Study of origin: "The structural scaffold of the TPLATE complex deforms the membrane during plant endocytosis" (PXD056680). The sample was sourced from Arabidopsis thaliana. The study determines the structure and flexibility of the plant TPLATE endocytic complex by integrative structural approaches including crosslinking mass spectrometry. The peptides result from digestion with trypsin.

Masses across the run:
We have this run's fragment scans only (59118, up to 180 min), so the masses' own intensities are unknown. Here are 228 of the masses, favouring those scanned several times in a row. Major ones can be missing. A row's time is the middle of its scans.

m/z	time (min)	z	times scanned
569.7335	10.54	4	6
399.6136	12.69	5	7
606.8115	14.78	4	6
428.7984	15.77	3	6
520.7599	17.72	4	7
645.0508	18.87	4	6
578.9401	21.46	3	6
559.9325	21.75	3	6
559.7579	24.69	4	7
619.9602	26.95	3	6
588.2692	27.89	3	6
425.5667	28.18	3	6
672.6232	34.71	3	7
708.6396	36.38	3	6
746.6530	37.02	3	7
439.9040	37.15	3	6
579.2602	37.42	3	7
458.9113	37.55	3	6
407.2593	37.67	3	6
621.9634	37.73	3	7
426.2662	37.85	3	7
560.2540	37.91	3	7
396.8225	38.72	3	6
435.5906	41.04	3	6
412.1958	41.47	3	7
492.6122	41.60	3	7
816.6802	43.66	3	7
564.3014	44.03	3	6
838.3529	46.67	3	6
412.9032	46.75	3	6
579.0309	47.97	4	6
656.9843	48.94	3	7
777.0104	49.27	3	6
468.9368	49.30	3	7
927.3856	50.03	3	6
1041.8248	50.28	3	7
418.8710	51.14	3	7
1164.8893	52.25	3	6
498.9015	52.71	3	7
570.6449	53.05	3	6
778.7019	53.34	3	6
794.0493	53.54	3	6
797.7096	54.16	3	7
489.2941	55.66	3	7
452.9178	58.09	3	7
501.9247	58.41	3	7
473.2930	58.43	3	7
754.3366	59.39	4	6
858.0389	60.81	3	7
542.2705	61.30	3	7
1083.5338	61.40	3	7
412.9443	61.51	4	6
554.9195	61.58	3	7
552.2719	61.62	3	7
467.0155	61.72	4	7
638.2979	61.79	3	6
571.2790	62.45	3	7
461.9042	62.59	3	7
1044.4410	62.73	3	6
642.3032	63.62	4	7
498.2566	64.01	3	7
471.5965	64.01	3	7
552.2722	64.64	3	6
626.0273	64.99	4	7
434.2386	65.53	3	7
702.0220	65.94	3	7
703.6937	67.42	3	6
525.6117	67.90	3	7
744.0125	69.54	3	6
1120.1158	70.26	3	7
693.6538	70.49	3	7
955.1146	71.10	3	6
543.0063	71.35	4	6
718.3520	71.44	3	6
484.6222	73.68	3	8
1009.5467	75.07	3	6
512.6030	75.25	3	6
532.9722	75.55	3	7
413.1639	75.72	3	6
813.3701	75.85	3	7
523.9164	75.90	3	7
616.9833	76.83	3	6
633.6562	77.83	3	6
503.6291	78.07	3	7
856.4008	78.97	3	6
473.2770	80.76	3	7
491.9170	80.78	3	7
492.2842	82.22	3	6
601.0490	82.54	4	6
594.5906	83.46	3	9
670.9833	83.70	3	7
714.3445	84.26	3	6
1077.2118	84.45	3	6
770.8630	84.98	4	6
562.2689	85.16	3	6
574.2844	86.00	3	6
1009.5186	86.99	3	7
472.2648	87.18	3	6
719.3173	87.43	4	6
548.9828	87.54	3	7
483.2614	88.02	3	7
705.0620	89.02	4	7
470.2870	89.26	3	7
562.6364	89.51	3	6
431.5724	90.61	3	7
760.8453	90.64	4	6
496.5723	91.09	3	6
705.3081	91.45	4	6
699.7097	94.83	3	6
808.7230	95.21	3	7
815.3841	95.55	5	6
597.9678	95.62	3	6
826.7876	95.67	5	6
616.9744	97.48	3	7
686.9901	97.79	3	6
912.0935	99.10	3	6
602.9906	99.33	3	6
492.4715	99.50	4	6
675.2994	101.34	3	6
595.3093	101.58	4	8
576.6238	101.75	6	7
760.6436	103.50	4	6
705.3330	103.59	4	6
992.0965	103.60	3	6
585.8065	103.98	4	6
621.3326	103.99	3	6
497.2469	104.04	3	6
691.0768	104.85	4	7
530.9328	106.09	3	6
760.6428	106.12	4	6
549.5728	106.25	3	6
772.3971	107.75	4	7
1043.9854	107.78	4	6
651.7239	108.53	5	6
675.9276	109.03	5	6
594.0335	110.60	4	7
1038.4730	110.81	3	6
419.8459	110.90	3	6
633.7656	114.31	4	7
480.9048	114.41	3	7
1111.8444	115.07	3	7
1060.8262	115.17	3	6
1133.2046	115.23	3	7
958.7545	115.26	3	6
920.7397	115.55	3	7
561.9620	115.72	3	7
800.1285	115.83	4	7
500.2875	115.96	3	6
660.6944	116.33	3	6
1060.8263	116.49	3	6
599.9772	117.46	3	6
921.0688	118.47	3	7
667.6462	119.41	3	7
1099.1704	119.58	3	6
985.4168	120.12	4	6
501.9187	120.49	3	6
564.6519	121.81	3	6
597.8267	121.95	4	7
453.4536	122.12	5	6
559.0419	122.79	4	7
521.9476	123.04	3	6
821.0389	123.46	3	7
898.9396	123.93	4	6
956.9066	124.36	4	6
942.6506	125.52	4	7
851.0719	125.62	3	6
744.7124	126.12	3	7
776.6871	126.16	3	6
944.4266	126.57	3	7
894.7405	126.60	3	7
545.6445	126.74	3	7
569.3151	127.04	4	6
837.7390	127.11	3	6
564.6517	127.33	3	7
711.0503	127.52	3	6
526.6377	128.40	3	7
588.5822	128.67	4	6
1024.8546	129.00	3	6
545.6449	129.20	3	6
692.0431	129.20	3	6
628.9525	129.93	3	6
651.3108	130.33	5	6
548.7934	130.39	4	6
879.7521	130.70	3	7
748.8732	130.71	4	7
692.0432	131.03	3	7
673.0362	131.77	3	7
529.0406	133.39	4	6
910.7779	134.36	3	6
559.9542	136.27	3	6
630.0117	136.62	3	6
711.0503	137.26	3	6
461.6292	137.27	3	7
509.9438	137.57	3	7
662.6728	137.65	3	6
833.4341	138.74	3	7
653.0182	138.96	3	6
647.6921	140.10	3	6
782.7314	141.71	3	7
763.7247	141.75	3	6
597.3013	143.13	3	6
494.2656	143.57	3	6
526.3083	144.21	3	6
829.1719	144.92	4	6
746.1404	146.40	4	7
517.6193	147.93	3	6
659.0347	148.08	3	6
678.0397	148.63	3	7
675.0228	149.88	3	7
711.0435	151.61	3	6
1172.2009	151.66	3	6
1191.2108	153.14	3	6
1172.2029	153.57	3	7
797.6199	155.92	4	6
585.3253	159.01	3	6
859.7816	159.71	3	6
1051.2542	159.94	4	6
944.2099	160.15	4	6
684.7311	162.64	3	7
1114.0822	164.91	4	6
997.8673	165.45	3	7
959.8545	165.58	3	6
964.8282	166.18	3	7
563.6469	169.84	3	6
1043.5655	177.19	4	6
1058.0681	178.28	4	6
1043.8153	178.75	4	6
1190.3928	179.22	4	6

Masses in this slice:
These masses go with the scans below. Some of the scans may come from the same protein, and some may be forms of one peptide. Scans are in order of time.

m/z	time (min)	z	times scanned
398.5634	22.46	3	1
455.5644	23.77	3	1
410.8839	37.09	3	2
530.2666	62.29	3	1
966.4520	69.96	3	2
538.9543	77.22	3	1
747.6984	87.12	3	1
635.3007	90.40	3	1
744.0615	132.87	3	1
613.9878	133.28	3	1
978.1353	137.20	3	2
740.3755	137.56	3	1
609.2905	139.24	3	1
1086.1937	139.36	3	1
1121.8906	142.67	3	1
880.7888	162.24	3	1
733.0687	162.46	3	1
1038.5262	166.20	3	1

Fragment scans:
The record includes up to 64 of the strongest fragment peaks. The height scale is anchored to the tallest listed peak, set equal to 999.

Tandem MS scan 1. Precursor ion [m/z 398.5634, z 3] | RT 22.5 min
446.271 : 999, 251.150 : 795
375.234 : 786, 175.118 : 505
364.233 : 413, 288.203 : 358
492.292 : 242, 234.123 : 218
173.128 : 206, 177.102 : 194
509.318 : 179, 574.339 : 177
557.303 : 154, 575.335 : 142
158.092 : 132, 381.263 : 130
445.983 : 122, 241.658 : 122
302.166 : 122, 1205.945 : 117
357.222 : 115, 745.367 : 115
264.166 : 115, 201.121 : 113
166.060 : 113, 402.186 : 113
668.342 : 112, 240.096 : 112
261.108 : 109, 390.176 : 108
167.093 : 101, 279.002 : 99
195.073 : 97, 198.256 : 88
Assigned peaks:
y1-NH3	158.092
y1	175.118
b2	251.150
y2	288.203
b5-NH3(2+)	302.166
y3-H2O	357.222
b3	364.233
y3	375.234
y4	446.271
b4	492.292
y5-NH3	557.303
Matches:
  LHLQQQASLR | 99%
Protein: hypothetical protein (AT9943_LOCUS23146, A0A7G2FJ62)

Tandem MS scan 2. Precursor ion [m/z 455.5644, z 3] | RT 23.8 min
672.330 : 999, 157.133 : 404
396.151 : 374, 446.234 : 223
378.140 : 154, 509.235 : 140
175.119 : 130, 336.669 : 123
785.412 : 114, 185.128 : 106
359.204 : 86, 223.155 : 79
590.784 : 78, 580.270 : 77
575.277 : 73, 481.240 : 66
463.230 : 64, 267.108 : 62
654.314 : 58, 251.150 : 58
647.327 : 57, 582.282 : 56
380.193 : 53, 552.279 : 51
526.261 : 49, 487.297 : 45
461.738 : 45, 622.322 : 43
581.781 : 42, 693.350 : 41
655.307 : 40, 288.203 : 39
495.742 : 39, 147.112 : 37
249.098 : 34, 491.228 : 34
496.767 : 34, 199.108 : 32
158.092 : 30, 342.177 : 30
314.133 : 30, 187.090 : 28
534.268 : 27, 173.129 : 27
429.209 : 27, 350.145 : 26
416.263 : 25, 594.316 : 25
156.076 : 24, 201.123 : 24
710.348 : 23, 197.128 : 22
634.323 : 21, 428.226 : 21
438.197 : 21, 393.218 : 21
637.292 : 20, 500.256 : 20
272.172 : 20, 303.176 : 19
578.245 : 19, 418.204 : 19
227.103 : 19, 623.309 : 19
Assigned peaks:
a2	157.133
y1-NH3	158.092
y1	175.119
b2	185.128
int PE-CO	199.108
int HI-CO	223.155
int PE	227.103
int EH-H2O	249.098
int HI	251.150
int EH	267.108
int PES	314.133
y6(2+)	336.669
y3-NH3	342.177
y3	359.204
int EEH-H2O	378.140
int EHI	380.193
y7(2+)	393.218
int EEH	396.151
y4-H2O	428.226
y4-NH3	429.209
y4	446.234
y8(2+)	461.738
int LEEH	509.235
y9(2+)	526.261
b10(2+)	552.279
y5	575.277
b5	580.270
y10-H2O(2+)	581.781
y10-H2O(2+) 13C	582.282
y10(2+)	590.784
y11(2+)	647.327
y6-H2O	654.314
y6-NH3	655.307
y6	672.330
b6	693.350
y7	785.412
Matches:
  ALEEHIPESPSR | 99%
Protein: Elongator complex protein 1 (ELP1, Q9FNA4)

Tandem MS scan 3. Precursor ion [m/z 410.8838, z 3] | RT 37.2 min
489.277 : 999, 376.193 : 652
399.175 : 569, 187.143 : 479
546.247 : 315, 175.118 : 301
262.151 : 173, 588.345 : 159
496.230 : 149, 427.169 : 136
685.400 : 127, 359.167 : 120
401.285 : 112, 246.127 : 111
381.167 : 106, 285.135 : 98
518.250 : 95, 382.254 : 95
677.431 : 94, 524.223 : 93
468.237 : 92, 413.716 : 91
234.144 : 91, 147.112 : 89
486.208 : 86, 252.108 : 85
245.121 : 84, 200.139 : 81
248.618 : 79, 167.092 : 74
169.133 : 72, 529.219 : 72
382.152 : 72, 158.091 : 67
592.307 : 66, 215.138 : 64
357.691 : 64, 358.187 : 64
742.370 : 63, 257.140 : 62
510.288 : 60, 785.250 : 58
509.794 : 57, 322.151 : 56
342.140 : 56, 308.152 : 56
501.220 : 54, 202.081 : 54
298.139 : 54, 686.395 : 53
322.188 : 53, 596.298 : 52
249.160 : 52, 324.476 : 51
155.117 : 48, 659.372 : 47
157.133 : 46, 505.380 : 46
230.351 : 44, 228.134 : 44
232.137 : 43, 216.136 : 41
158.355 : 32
Assigned peaks:
y1-NH3	158.091
y1	175.118
int LN-CO	200.139
int NS	202.081
int LN	228.134
y2-NH3	245.121
int NH	252.108
int HF-CO	257.140
y2	262.151
int HF	285.135
b5(2+)	322.151
y3-H2O	358.187
y3-NH3	359.167
y3	376.193
b3-H2O	381.167
b3-NH3	382.152
b3	399.175
y4	489.277
int NHFP	496.230
a4	518.250
b4-NH3	529.219
b4	546.247
y5	588.345
y6	685.400
b6	742.370
Matches:
  FNHFPVLNSR | 99%
Protein: Serine/threonine-protein kinase TOUSLED (TOUSLED, Q39238)

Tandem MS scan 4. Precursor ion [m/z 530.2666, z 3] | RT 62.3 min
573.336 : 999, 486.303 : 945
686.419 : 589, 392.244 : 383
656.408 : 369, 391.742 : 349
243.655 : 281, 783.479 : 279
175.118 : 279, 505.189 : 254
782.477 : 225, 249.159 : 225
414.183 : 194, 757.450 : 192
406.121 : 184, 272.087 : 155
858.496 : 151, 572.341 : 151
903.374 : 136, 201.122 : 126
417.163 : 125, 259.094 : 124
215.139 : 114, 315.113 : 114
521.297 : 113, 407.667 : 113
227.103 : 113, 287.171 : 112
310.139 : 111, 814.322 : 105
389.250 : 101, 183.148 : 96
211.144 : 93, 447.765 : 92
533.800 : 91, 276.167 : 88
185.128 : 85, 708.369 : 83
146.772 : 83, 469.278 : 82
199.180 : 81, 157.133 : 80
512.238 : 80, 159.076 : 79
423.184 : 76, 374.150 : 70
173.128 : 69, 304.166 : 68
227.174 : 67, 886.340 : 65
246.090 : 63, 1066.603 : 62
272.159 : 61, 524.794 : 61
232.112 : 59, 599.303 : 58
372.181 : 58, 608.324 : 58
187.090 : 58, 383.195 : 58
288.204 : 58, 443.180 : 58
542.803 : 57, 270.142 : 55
Assigned peaks:
int AL-CO	157.133
int LS-CO	173.128
y1	175.118
int PI-CO	183.148
int AL	185.128
int LS	201.122
int PI	211.144
int IT	215.139
int PE	227.103
y4(2+)	243.655
b2	246.090
int ALS	272.159
y2	276.167
y5(2+)	287.171
int NC(+57.02)V	374.150
y3	389.250
b3	406.121
y4-NH3	469.278
y4	486.303
b4	505.189
y10-H2O(2+)	533.800
y10(2+)	542.803
y5	573.336
int PETALS	599.303
y6	686.419
y7	757.450
b7-H2O	814.322
y8	858.496
b8-NH3	886.340
b8	903.374
Matches:
  MNC(+57.02)VPETALSPITR | 99%
Protein: hypothetical protein (AT9943_LOCUS23146, A0A7G2FJ62)

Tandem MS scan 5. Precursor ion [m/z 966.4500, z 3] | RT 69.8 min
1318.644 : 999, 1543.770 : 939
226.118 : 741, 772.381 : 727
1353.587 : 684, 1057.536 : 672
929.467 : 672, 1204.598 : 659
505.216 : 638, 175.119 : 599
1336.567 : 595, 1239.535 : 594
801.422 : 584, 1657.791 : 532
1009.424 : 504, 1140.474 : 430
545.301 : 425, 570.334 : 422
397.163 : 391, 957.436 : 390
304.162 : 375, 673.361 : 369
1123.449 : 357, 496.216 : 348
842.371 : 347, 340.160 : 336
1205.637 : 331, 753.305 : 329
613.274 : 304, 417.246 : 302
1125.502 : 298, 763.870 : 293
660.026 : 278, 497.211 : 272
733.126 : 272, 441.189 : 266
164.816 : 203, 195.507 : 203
Assigned peaks:
y1	175.119
int PQ	226.118
y2	304.162
int NPQ	340.160
b3	397.163
y3	417.246
b7(2+)	441.189
b8-H2O(2+)	496.216
b8(2+)	505.216
y4	545.301
int PQMQQ	613.274
y5	673.361
b6	753.305
y12-NH3(2+)	763.870
y12(2+)	772.381
y6	801.422
y7	929.467
b8	1009.424
y8	1057.536
b9-NH3	1123.449
b9	1140.474
y9	1204.598
b10	1239.535
y10	1318.644
b11-NH3	1336.567
b11	1353.587
y12	1543.770
y13	1657.791
Matches:
  QMHPQMQQMVNPQNFQQQQQLER via the M+1 peak | 95%
Protein: hypothetical protein (AT9943_LOCUS23146, A0A7G2FJ62)

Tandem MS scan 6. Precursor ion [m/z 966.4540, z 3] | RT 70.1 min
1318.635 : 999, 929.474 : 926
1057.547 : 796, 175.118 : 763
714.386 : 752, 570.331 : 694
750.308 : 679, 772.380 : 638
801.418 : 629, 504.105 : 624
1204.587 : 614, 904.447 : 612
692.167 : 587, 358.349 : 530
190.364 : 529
Assigned peaks:
y1	175.118
y12(2+)	772.380
y6	801.418
y7	929.474
y9	1204.587
y10	1318.635
Matches:
  QMHPQMQQMVNPQNFQQQQQLER via the M+1 peak | 90%
Protein: hypothetical protein (AT9943_LOCUS23146, A0A7G2FJ62)

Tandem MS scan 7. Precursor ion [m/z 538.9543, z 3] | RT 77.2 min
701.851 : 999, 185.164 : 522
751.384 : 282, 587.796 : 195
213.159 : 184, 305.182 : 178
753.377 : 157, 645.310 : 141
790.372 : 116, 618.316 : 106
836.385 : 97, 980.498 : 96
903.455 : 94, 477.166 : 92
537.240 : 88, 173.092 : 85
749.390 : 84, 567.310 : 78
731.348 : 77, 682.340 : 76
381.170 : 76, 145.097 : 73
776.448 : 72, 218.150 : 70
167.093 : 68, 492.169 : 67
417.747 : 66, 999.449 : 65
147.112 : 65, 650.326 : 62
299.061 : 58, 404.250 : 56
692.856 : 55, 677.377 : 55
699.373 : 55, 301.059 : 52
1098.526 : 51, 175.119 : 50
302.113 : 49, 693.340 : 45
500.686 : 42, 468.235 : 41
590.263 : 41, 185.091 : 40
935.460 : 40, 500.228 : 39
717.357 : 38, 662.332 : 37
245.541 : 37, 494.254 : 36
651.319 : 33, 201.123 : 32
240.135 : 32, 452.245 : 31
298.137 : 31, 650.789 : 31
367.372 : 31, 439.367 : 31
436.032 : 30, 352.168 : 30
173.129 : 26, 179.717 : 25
Assigned peaks:
y1	147.112
a2	185.164
y2-NH3	201.123
b2	213.159
y2	218.150
y3	305.182
y4	404.250
y12(3+)	468.235
int LDH(+57.02)N	537.240
y5	567.310
y10(2+)	587.796
y11(2+)	645.310
y6	682.340
y12-NH3(2+)	693.340
y12(2+)	701.851
b6	749.390
y13(2+)	751.384
y7	753.377
y9	980.498
Matches:
  LVLDH(+57.02)NIADYVSAK | 90%
Protein: Pre-mRNA-processing-splicing factor 8A (PRP8A, Q9SSD2)

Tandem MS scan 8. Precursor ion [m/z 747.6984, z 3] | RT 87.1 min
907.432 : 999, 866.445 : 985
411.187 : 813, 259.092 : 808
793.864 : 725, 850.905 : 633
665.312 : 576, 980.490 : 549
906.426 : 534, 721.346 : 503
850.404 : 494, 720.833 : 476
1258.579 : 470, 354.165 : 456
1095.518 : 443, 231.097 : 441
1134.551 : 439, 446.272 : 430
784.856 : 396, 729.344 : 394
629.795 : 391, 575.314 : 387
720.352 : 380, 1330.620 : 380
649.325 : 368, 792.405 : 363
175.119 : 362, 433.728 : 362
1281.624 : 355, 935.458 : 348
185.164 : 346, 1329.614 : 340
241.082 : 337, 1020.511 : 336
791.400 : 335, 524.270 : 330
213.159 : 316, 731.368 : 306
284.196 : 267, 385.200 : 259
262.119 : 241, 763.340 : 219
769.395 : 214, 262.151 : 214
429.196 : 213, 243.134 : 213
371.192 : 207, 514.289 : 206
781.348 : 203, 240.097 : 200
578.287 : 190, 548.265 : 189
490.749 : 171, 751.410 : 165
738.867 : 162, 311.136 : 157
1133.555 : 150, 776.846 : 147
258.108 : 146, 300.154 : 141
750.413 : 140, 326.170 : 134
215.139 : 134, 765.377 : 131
Assigned peaks:
y1	175.119
int EL-CO	215.139
a2	231.097
int EQ-H2O	240.097
b2-H2O	241.082
int EL	243.134
int EQ	258.108
b2	259.092
y2	262.151
int LGL	284.196
int ELG	300.154
b3-H2O	354.165
int IEQ	371.192
y6(2+)	385.200
b4-H2O	411.187
b4	429.196
y7(2+)	433.728
y4	446.272
y8(2+)	490.749
b5-H2O	524.270
y9(2+)	548.265
y5	575.314
y10(2+)	629.795
y11(2+)	665.312
y12-NH3(2+)	720.833
y12(2+)	729.344
y6	769.395
y13-H2O(2+)	784.856
y13(2+)	793.864
y14(2+)	850.404
y14(2+) 13C	850.905
y7	866.445
y16(2+)	935.458
y8	980.490
y9	1095.518
y10	1258.579
y11	1329.614
y11 13C	1330.620
Matches:
  EELGLIEQAYDNPH(+57.02)EALSR | 90%
Protein: Pre-mRNA-processing-splicing factor 8A (PRP8A, Q9SSD2)

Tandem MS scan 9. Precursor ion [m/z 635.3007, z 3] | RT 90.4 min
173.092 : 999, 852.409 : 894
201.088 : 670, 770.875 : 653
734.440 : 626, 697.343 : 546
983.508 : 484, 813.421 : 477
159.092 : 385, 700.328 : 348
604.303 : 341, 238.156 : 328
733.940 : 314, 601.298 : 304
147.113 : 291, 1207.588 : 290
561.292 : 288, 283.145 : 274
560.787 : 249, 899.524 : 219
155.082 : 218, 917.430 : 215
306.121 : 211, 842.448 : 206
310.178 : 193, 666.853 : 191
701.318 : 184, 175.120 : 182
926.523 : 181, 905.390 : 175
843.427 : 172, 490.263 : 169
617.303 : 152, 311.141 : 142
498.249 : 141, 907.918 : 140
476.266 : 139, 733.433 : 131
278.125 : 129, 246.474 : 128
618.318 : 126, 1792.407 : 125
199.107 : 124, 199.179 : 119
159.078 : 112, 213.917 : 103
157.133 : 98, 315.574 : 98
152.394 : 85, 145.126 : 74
Assigned peaks:
y1	147.113
Imm-W	159.092
a2	173.092
b2	201.088
int YF-CO	283.145
y2	310.178
int YF	311.141
y10(2+)	560.787
y10(2+) 13C	561.292
y11(2+)	604.303
y12(2+)	697.343
y13(2+)	770.875
y14(2+)	852.409
y15-H2O(2+)	907.918
y9	983.508
y11	1207.588
Matches:
  AEYFWSHGLISDSTYK | 99%
Protein: Serine carboxypeptidase-like 45 (SCPL45, Q93Y09)

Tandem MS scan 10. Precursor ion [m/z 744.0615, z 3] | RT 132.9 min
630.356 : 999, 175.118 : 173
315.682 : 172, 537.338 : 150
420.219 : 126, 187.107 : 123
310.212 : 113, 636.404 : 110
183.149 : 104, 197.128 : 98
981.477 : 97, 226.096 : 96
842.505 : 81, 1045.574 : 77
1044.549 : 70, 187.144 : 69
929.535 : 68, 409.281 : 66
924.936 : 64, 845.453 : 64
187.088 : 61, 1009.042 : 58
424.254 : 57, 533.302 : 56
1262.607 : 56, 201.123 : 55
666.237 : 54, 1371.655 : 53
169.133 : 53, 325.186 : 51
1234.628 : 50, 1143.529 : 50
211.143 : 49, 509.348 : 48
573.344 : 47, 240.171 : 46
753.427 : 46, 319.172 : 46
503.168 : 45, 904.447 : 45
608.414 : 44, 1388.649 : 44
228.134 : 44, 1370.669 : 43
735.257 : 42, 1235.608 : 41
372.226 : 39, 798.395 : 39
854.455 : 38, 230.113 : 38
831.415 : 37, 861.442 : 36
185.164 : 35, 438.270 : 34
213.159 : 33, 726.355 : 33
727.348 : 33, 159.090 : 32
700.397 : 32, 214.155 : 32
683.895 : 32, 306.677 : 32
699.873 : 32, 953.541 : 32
Assigned peaks:
int VP-CO	169.133
y1	175.118
int IP-CO	183.149
int VL-CO	185.164
int SV	187.107
int VP	197.128
int IP	211.143
int VL	213.159
b3	228.134
y6-H2O(2+)	306.677
int PVL	310.212
y6(2+)	315.682
y3	319.172
b4	325.186
y7(2+)	372.226
int VPVL	409.281
y4	420.219
b5	424.254
y5	533.302
b6	537.338
a7	608.414
y6	630.356
b7	636.404
y8	842.505
y9	929.535
b14-H2O	1370.669
Matches:
  AGVPVLVYSGDQDSVIPLTGSR | 99%
Protein: Serine carboxypeptidase-like 45 (SCPL45, Q93Y09)

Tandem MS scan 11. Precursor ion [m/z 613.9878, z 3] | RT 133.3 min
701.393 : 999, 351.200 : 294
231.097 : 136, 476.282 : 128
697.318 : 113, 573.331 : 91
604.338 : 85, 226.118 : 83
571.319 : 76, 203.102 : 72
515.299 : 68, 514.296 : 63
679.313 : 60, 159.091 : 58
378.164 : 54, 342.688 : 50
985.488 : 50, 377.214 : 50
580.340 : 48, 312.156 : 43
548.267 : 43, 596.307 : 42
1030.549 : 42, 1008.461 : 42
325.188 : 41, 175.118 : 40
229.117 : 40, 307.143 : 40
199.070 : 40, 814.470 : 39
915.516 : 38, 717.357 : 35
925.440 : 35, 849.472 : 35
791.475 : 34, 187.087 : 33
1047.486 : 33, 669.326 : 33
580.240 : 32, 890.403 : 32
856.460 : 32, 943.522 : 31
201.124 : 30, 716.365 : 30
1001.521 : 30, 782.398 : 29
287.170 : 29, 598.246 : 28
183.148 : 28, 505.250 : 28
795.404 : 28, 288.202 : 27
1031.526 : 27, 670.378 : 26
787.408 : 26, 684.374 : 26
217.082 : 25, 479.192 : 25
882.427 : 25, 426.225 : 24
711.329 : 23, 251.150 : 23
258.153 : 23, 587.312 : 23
Assigned peaks:
y1	175.118
int DT-H2O	199.070
int VT	201.124
a2	203.102
int DT	217.082
int PQ	226.118
int LD	229.117
b2	231.097
y2-H2O	258.153
int PQV	325.188
y6-NH3(2+)	342.688
y6(2+)	351.200
y3	377.214
b3	378.164
y4	476.282
b5-H2O	580.240
y5-NH3	587.312
b5	598.246
y5	604.338
a6	669.326
b6-H2O	679.313
y6-NH3	684.374
b6	697.318
y6	701.393
y7	814.470
y8	915.516
b9-H2O	1008.461
y9	1030.549
Matches:
  TEFYGVLDTLPQVTTR | 99%
Protein: hypothetical protein (AT9943_LOCUS23146, A0A7G2FJ62)

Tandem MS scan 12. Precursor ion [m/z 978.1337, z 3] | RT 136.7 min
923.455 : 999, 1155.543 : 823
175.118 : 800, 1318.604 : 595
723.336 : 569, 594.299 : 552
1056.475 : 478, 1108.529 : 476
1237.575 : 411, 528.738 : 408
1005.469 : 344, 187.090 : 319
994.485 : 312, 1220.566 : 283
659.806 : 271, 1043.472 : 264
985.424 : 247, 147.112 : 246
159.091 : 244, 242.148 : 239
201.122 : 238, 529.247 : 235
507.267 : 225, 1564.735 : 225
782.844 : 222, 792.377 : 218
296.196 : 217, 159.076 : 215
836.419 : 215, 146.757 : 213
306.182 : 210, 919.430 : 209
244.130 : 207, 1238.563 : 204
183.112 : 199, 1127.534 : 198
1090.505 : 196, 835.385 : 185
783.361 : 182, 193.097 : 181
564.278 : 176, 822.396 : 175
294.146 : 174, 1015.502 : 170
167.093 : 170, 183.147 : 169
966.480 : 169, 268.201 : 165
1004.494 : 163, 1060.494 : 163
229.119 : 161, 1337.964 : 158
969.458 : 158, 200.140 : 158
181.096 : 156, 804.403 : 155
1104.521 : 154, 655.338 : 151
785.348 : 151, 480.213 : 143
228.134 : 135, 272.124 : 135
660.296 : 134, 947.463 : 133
Assigned peaks:
int AS	159.076
y1	175.118
int SL-H2O	183.112
int SL	201.122
int LQ	242.148
y4	507.267
b9(2+)	528.738
y5	594.299
b11(2+)	659.806
y6	723.336
b13-H2O(2+)	782.844
y7	836.419
y8	923.455
y9	994.485
b17(2+)	1005.469
b9	1056.475
y10	1108.529
b10	1155.543
y11-NH3	1220.566
y11	1237.575
b11	1318.604
Matches:
  NYLQLHGDDVYYTLENASLESGFQR | 98%
Protein: hypothetical protein (AT9943_LOCUS23146, A0A7G2FJ62)

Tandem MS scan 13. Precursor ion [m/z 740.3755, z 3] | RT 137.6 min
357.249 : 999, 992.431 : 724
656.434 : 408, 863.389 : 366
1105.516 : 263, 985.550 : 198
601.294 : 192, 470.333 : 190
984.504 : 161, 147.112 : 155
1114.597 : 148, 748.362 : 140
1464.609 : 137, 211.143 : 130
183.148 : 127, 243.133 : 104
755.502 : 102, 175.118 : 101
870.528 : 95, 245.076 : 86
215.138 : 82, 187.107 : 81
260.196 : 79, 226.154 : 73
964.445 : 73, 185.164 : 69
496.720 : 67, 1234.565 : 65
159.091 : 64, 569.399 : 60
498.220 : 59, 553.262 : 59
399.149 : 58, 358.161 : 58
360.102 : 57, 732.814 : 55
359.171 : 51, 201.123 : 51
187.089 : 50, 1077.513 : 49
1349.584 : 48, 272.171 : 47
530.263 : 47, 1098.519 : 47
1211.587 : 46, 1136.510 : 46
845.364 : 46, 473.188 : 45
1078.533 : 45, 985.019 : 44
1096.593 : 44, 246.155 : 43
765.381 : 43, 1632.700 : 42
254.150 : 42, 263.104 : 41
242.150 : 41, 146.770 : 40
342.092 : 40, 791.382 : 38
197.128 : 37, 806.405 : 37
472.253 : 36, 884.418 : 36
Assigned peaks:
y1	147.112
int IP-CO	183.148
int VS	187.107
int IP	211.143
int LE-CO	215.138
int LE	243.133
int DE	245.076
y2	260.196
int FD	263.104
int EDD-H2O	342.092
y3	357.249
int DEL	358.161
b3	359.171
int EDD	360.102
y4	470.333
b4	472.253
int LEDD	473.188
b8(2+)	496.720
b9(2+)	553.262
y5	569.399
b5	601.294
y6	656.434
b12(2+)	732.814
b6	748.362
y7	755.502
b7	863.389
y8	870.528
y9	985.550
b8	992.431
a9	1077.513
y10-H2O	1096.593
b9	1105.516
y10	1114.597
b10	1234.565
b11	1349.584
b12	1464.609
b14-H2O	1632.700
Matches:
  SDRLEFDELEDDVSVIPLK | 99%
Protein: hypothetical protein (At4g29790, A0A178V846)

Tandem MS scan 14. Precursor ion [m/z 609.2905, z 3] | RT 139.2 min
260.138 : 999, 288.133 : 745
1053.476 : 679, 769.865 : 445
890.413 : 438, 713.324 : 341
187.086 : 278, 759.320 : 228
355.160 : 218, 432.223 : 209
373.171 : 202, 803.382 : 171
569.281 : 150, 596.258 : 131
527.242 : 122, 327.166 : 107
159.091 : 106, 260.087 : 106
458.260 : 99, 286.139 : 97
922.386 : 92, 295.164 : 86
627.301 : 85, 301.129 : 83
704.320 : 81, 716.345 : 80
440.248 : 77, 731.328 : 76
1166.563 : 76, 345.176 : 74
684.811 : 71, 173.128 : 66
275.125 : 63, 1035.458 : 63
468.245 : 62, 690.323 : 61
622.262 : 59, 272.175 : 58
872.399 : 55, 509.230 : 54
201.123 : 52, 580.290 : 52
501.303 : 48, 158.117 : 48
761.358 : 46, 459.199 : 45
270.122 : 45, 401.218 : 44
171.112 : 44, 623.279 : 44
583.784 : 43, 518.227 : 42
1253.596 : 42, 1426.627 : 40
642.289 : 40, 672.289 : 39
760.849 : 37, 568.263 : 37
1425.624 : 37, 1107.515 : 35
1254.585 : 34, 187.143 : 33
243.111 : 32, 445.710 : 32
Assigned peaks:
Imm-W	159.091
int LG	171.112
int SI-CO	173.128
int SI	201.123
int GDS	260.087
a2	260.138
b2-H2O	270.122
int HH	275.125
int LGD	286.139
b2	288.133
y2	295.164
int HY	301.129
int LGDS	373.171
b3	401.218
y3	432.223
y7(2+)	445.710
int SSFH	459.199
y8(2+)	527.242
y4	569.281
y9(2+)	583.784
y10(2+)	627.301
b6-H2O	642.289
y11(2+)	684.811
y12-H2O(2+)	704.320
y12(2+)	713.324
y5	716.345
y13(2+)	769.865
y6	803.382
y7-H2O	872.399
y7	890.413
y8-H2O	1035.458
y8	1053.476
y9	1166.563
y10	1253.596
Matches:
  TWLGDSIYSSFHHYL | 99%
Protein: hypothetical protein (AT9943_LOCUS23146, A0A7G2FJ62)

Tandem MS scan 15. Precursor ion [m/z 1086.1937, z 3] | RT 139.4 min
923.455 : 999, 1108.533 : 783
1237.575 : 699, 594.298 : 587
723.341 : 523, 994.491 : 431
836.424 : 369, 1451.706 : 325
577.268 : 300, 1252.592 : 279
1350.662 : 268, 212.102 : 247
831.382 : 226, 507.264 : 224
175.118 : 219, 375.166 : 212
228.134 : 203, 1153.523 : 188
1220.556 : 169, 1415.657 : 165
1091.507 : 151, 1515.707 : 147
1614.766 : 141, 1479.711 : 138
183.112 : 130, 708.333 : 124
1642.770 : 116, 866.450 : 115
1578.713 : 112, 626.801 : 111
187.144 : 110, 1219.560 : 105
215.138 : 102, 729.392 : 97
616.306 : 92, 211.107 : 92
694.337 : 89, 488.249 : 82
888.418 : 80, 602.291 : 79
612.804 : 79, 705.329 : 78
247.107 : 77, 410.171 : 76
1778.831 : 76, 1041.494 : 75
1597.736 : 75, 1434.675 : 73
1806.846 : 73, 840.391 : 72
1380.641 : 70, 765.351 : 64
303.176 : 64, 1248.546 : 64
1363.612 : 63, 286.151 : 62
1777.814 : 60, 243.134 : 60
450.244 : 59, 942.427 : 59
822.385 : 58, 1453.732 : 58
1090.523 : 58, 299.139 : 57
Compared with scan 12, this peptide measures about 324.18 Da heavier. Recurring here: that scan's y4, y5, y6, y7, y8, y9, y10 and y11. Shifted by that mass: scan 12's b9 to 1380.641 (b12 here), b10 to 1479.711 (b13 here), b11 to 1642.770 (b14 here).
Assigned peaks:
y1	175.118
int TL-CO	187.144
b2-NH3	211.107
int NP	212.102
int TL	215.138
b2	228.134
int LE	243.134
y2-NH3	286.151
y2	303.176
int PNY	375.166
y3	450.244
int PNYL	488.249
y4	507.264
y5-NH3	577.268
y5	594.298
b5	602.291
int PNYLQ	616.306
y6-H2O	705.329
y6	723.341
int PNYLQL	729.392
y7	836.424
y8	923.455
y9	994.491
y10-H2O	1090.523
y10-NH3	1091.507
y10	1108.533
y11-H2O	1219.560
y11-NH3	1220.556
y11	1237.575
y12	1350.662
b12-NH3	1363.612
b12	1380.641
y13-NH3	1434.675
y13	1451.706
b13	1479.711
y14-NH3	1597.736
y14	1614.766
b14	1642.770
y15	1777.814
y15 13C	1778.831
Matches:
  LNPNYLQLHGDDVYYTLENASLESGFQR | 99%
Protein: hypothetical protein (AT9943_LOCUS23146, A0A7G2FJ62)

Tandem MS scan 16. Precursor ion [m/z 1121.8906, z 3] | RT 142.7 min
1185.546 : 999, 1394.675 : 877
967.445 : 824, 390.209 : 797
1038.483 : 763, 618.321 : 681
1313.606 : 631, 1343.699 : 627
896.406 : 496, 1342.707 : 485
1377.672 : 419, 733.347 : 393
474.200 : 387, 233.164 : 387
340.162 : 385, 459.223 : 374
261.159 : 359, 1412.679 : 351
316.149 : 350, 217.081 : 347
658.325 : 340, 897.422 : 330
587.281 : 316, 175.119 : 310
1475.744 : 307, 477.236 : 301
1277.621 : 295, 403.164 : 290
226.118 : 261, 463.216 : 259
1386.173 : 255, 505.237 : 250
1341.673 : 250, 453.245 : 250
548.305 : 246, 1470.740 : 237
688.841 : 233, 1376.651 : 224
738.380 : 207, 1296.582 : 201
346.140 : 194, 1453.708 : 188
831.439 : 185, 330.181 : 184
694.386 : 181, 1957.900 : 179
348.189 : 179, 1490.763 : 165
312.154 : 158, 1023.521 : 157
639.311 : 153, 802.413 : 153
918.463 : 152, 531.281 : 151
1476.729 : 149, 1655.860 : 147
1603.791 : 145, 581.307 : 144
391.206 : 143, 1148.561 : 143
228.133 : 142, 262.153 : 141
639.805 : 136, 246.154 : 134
Assigned peaks:
y1	175.119
int SE	217.081
int PQ	226.118
int NI	228.133
a2	233.164
b2	261.159
y2	262.153
int SEV	316.149
b3-H2O	330.181
int PQN	340.162
b3	348.189
y3	390.209
int PQNI	453.245
b4-H2O	459.223
int FSEV	463.216
b4	477.236
y4	505.237
int PQNIQ	581.307
y5	618.321
int PQNIQL	694.386
y6	733.347
b13-H2O(2+)	738.380
y7	896.406
y8	967.445
y9	1038.483
y10	1185.546
y11-NH3	1296.582
y11	1313.606
y24-NH3(2+)	1386.173
y24(2+)	1394.675
y12	1412.679
b13-H2O	1475.744
b13-NH3	1476.729
y17	1957.900
Matches:
  LFSEVPQNIQLHSTEEVVQFAAYDIDQSR | 99%
Protein: Elongator complex protein 1 (ELP1, Q9FNA4)

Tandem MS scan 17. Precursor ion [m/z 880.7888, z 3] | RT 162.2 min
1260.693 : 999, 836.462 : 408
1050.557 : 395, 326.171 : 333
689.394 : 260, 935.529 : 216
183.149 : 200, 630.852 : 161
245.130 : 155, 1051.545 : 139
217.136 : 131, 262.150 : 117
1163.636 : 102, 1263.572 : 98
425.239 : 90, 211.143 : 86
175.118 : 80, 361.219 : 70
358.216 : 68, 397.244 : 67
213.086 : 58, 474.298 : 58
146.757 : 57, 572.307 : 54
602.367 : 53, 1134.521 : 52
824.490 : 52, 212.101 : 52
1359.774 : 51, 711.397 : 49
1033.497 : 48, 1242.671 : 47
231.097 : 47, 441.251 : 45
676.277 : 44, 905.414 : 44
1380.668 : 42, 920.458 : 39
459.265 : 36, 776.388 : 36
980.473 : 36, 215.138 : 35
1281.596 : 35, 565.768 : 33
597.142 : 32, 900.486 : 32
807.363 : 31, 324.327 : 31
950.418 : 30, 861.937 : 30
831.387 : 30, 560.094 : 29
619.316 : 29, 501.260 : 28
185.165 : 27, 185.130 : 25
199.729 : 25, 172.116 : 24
Assigned peaks:
y1	175.118
int PI-CO	183.149
int PI	211.143
int TE-H2O	213.086
int LT	215.138
a2	217.136
int TE	231.097
b2	245.130
y2	262.150
int EVP	326.171
b3	358.216
y3	361.219
int VPID	425.239
b4-H2O	441.251
b4	459.265
y4	474.298
int PIDVF	572.307
y5	602.367
y11(2+)	630.852
y6	689.394
b7-H2O	776.388
y7	836.462
b8-H2O	905.414
y8	935.529
b9	980.473
b10-H2O	1033.497
y9	1050.557
b11-H2O	1134.521
y10	1163.636
y11-H2O	1242.671
y11	1260.693
b12-H2O	1263.572
b12	1281.596
y12	1359.774
b13	1380.668
Matches:
  MLLTMGFEGATEVPIDVFSQLVSR | 99%
Protein: hypothetical protein (AT9943_LOCUS23146, A0A7G2FJ62)

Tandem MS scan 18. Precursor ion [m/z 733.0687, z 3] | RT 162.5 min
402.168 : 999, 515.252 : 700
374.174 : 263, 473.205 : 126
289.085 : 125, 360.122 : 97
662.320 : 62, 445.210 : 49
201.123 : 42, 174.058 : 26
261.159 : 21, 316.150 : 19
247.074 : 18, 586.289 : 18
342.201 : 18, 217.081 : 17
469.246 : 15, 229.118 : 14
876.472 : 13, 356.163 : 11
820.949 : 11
Assigned peaks:
b2	217.081
b3	316.150
y15(2+)	820.949
y16-NH3(2+)	876.472
Matches:
  TDVIQALGGVEGILEH(+57.02)TLFK | 25%
  TDVIQALGGVEGILE(+57.02)HTLFK | 5%
The fragments leave the site open.
Protein: Pre-mRNA-processing-splicing factor 8A (PRP8A, Q9SSD2) (or a close relative), if the peptide is right

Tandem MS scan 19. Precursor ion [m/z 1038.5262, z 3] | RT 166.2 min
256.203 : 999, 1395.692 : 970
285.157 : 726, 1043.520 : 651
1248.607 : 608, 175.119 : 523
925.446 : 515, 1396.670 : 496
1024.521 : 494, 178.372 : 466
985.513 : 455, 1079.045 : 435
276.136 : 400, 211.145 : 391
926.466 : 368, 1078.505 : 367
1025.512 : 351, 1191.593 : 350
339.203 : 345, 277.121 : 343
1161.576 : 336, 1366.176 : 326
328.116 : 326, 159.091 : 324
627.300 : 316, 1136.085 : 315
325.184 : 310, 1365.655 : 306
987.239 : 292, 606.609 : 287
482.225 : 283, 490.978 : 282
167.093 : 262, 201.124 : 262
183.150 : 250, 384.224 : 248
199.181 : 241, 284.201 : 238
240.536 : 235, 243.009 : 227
Assigned peaks:
y1	175.119
b3	285.157
b4	384.224
b5-NH3	482.225
y5	627.300
y8	925.446
y17(2+)	985.513
y9	1024.521
y10	1161.576
y11	1248.607
y24(2+)	1365.655
y12	1395.692
Matches:
  LGNVDAFQLADGLQYIFSHVGQLTGMYR | 90%
Protein: Pre-mRNA-processing-splicing factor 8A (PRP8A, Q9SSD2) (or a close relative)

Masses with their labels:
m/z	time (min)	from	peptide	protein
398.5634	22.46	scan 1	LHLQQQASLR	hypothetical protein (A0A7G2FJ62)
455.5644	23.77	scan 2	ALEEHIPESPSR	ELP1
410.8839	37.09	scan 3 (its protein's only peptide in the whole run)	FNHFPVLNSR	TOUSLED (rests on one peptide)
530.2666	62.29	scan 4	MNC(+57.02)VPETALSPITR	hypothetical protein (A0A7G2FJ62)
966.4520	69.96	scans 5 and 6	QMHPQMQQMVNPQNFQQQQQLER via the M+1 peak	hypothetical protein (A0A7G2FJ62)
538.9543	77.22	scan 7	LVLDH(+57.02)NIADYVSAK	PRP8A
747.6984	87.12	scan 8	EELGLIEQAYDNPH(+57.02)EALSR	PRP8A
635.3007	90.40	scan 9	AEYFWSHGLISDSTYK	SCPL45
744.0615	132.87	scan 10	AGVPVLVYSGDQDSVIPLTGSR	SCPL45
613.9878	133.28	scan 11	TEFYGVLDTLPQVTTR	hypothetical protein (A0A7G2FJ62)
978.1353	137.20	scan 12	NYLQLHGDDVYYTLENASLESGFQR	hypothetical protein (A0A7G2FJ62)
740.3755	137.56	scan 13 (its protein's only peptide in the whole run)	SDRLEFDELEDDVSVIPLK	hypothetical protein (A0A178V846) (rests on one peptide)
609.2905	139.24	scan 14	TWLGDSIYSSFHHYL	hypothetical protein (A0A7G2FJ62)
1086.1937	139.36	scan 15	LNPNYLQLHGDDVYYTLENASLESGFQR	hypothetical protein (A0A7G2FJ62)
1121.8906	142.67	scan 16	LFSEVPQNIQLHSTEEVVQFAAYDIDQSR	ELP1
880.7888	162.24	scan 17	MLLTMGFEGATEVPIDVFSQLVSR	hypothetical protein (A0A7G2FJ62)
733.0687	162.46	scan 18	TDVIQALGGVEGILEH(+57.02)TLFK (only a guess)	PRP8A (or a close relative), if the peptide is right
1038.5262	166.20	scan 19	LGNVDAFQLADGLQYIFSHVGQLTGMYR	PRP8A (or a close relative)

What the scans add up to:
- Scans 1, 4, 5, 6, 11, 12, 14, 15 and 17: 8 peptides of hypothetical protein (AT9943_LOCUS23146, A0A7G2FJ62). These scans cover residues 25-39, 106-133, 264-277, 284-299, 348-371, 438-447 and 464-486 of its 614 residues.
- Scans 2 and 16: 2 peptides of Elongator complex protein 1 (ELP1, Q9FNA4). These scans cover residues 6-34 and 816-827 of its 1319 residues.
- Scans 7, 8 and 19: 3 peptides of Pre-mRNA-processing-splicing factor 8A (PRP8A, Q9SSD2). These scans cover residues 589-616, 885-903 and 1022-1035 of its 2359 residues. 1 of the peptides could also come from a close relative. Scan 18 may belong here too.
- Scans 9 and 10: 2 peptides of Serine carboxypeptidase-like 45 (SCPL45, Q93Y09). These scans cover residues 222-237 and 365-386 of its 461 residues.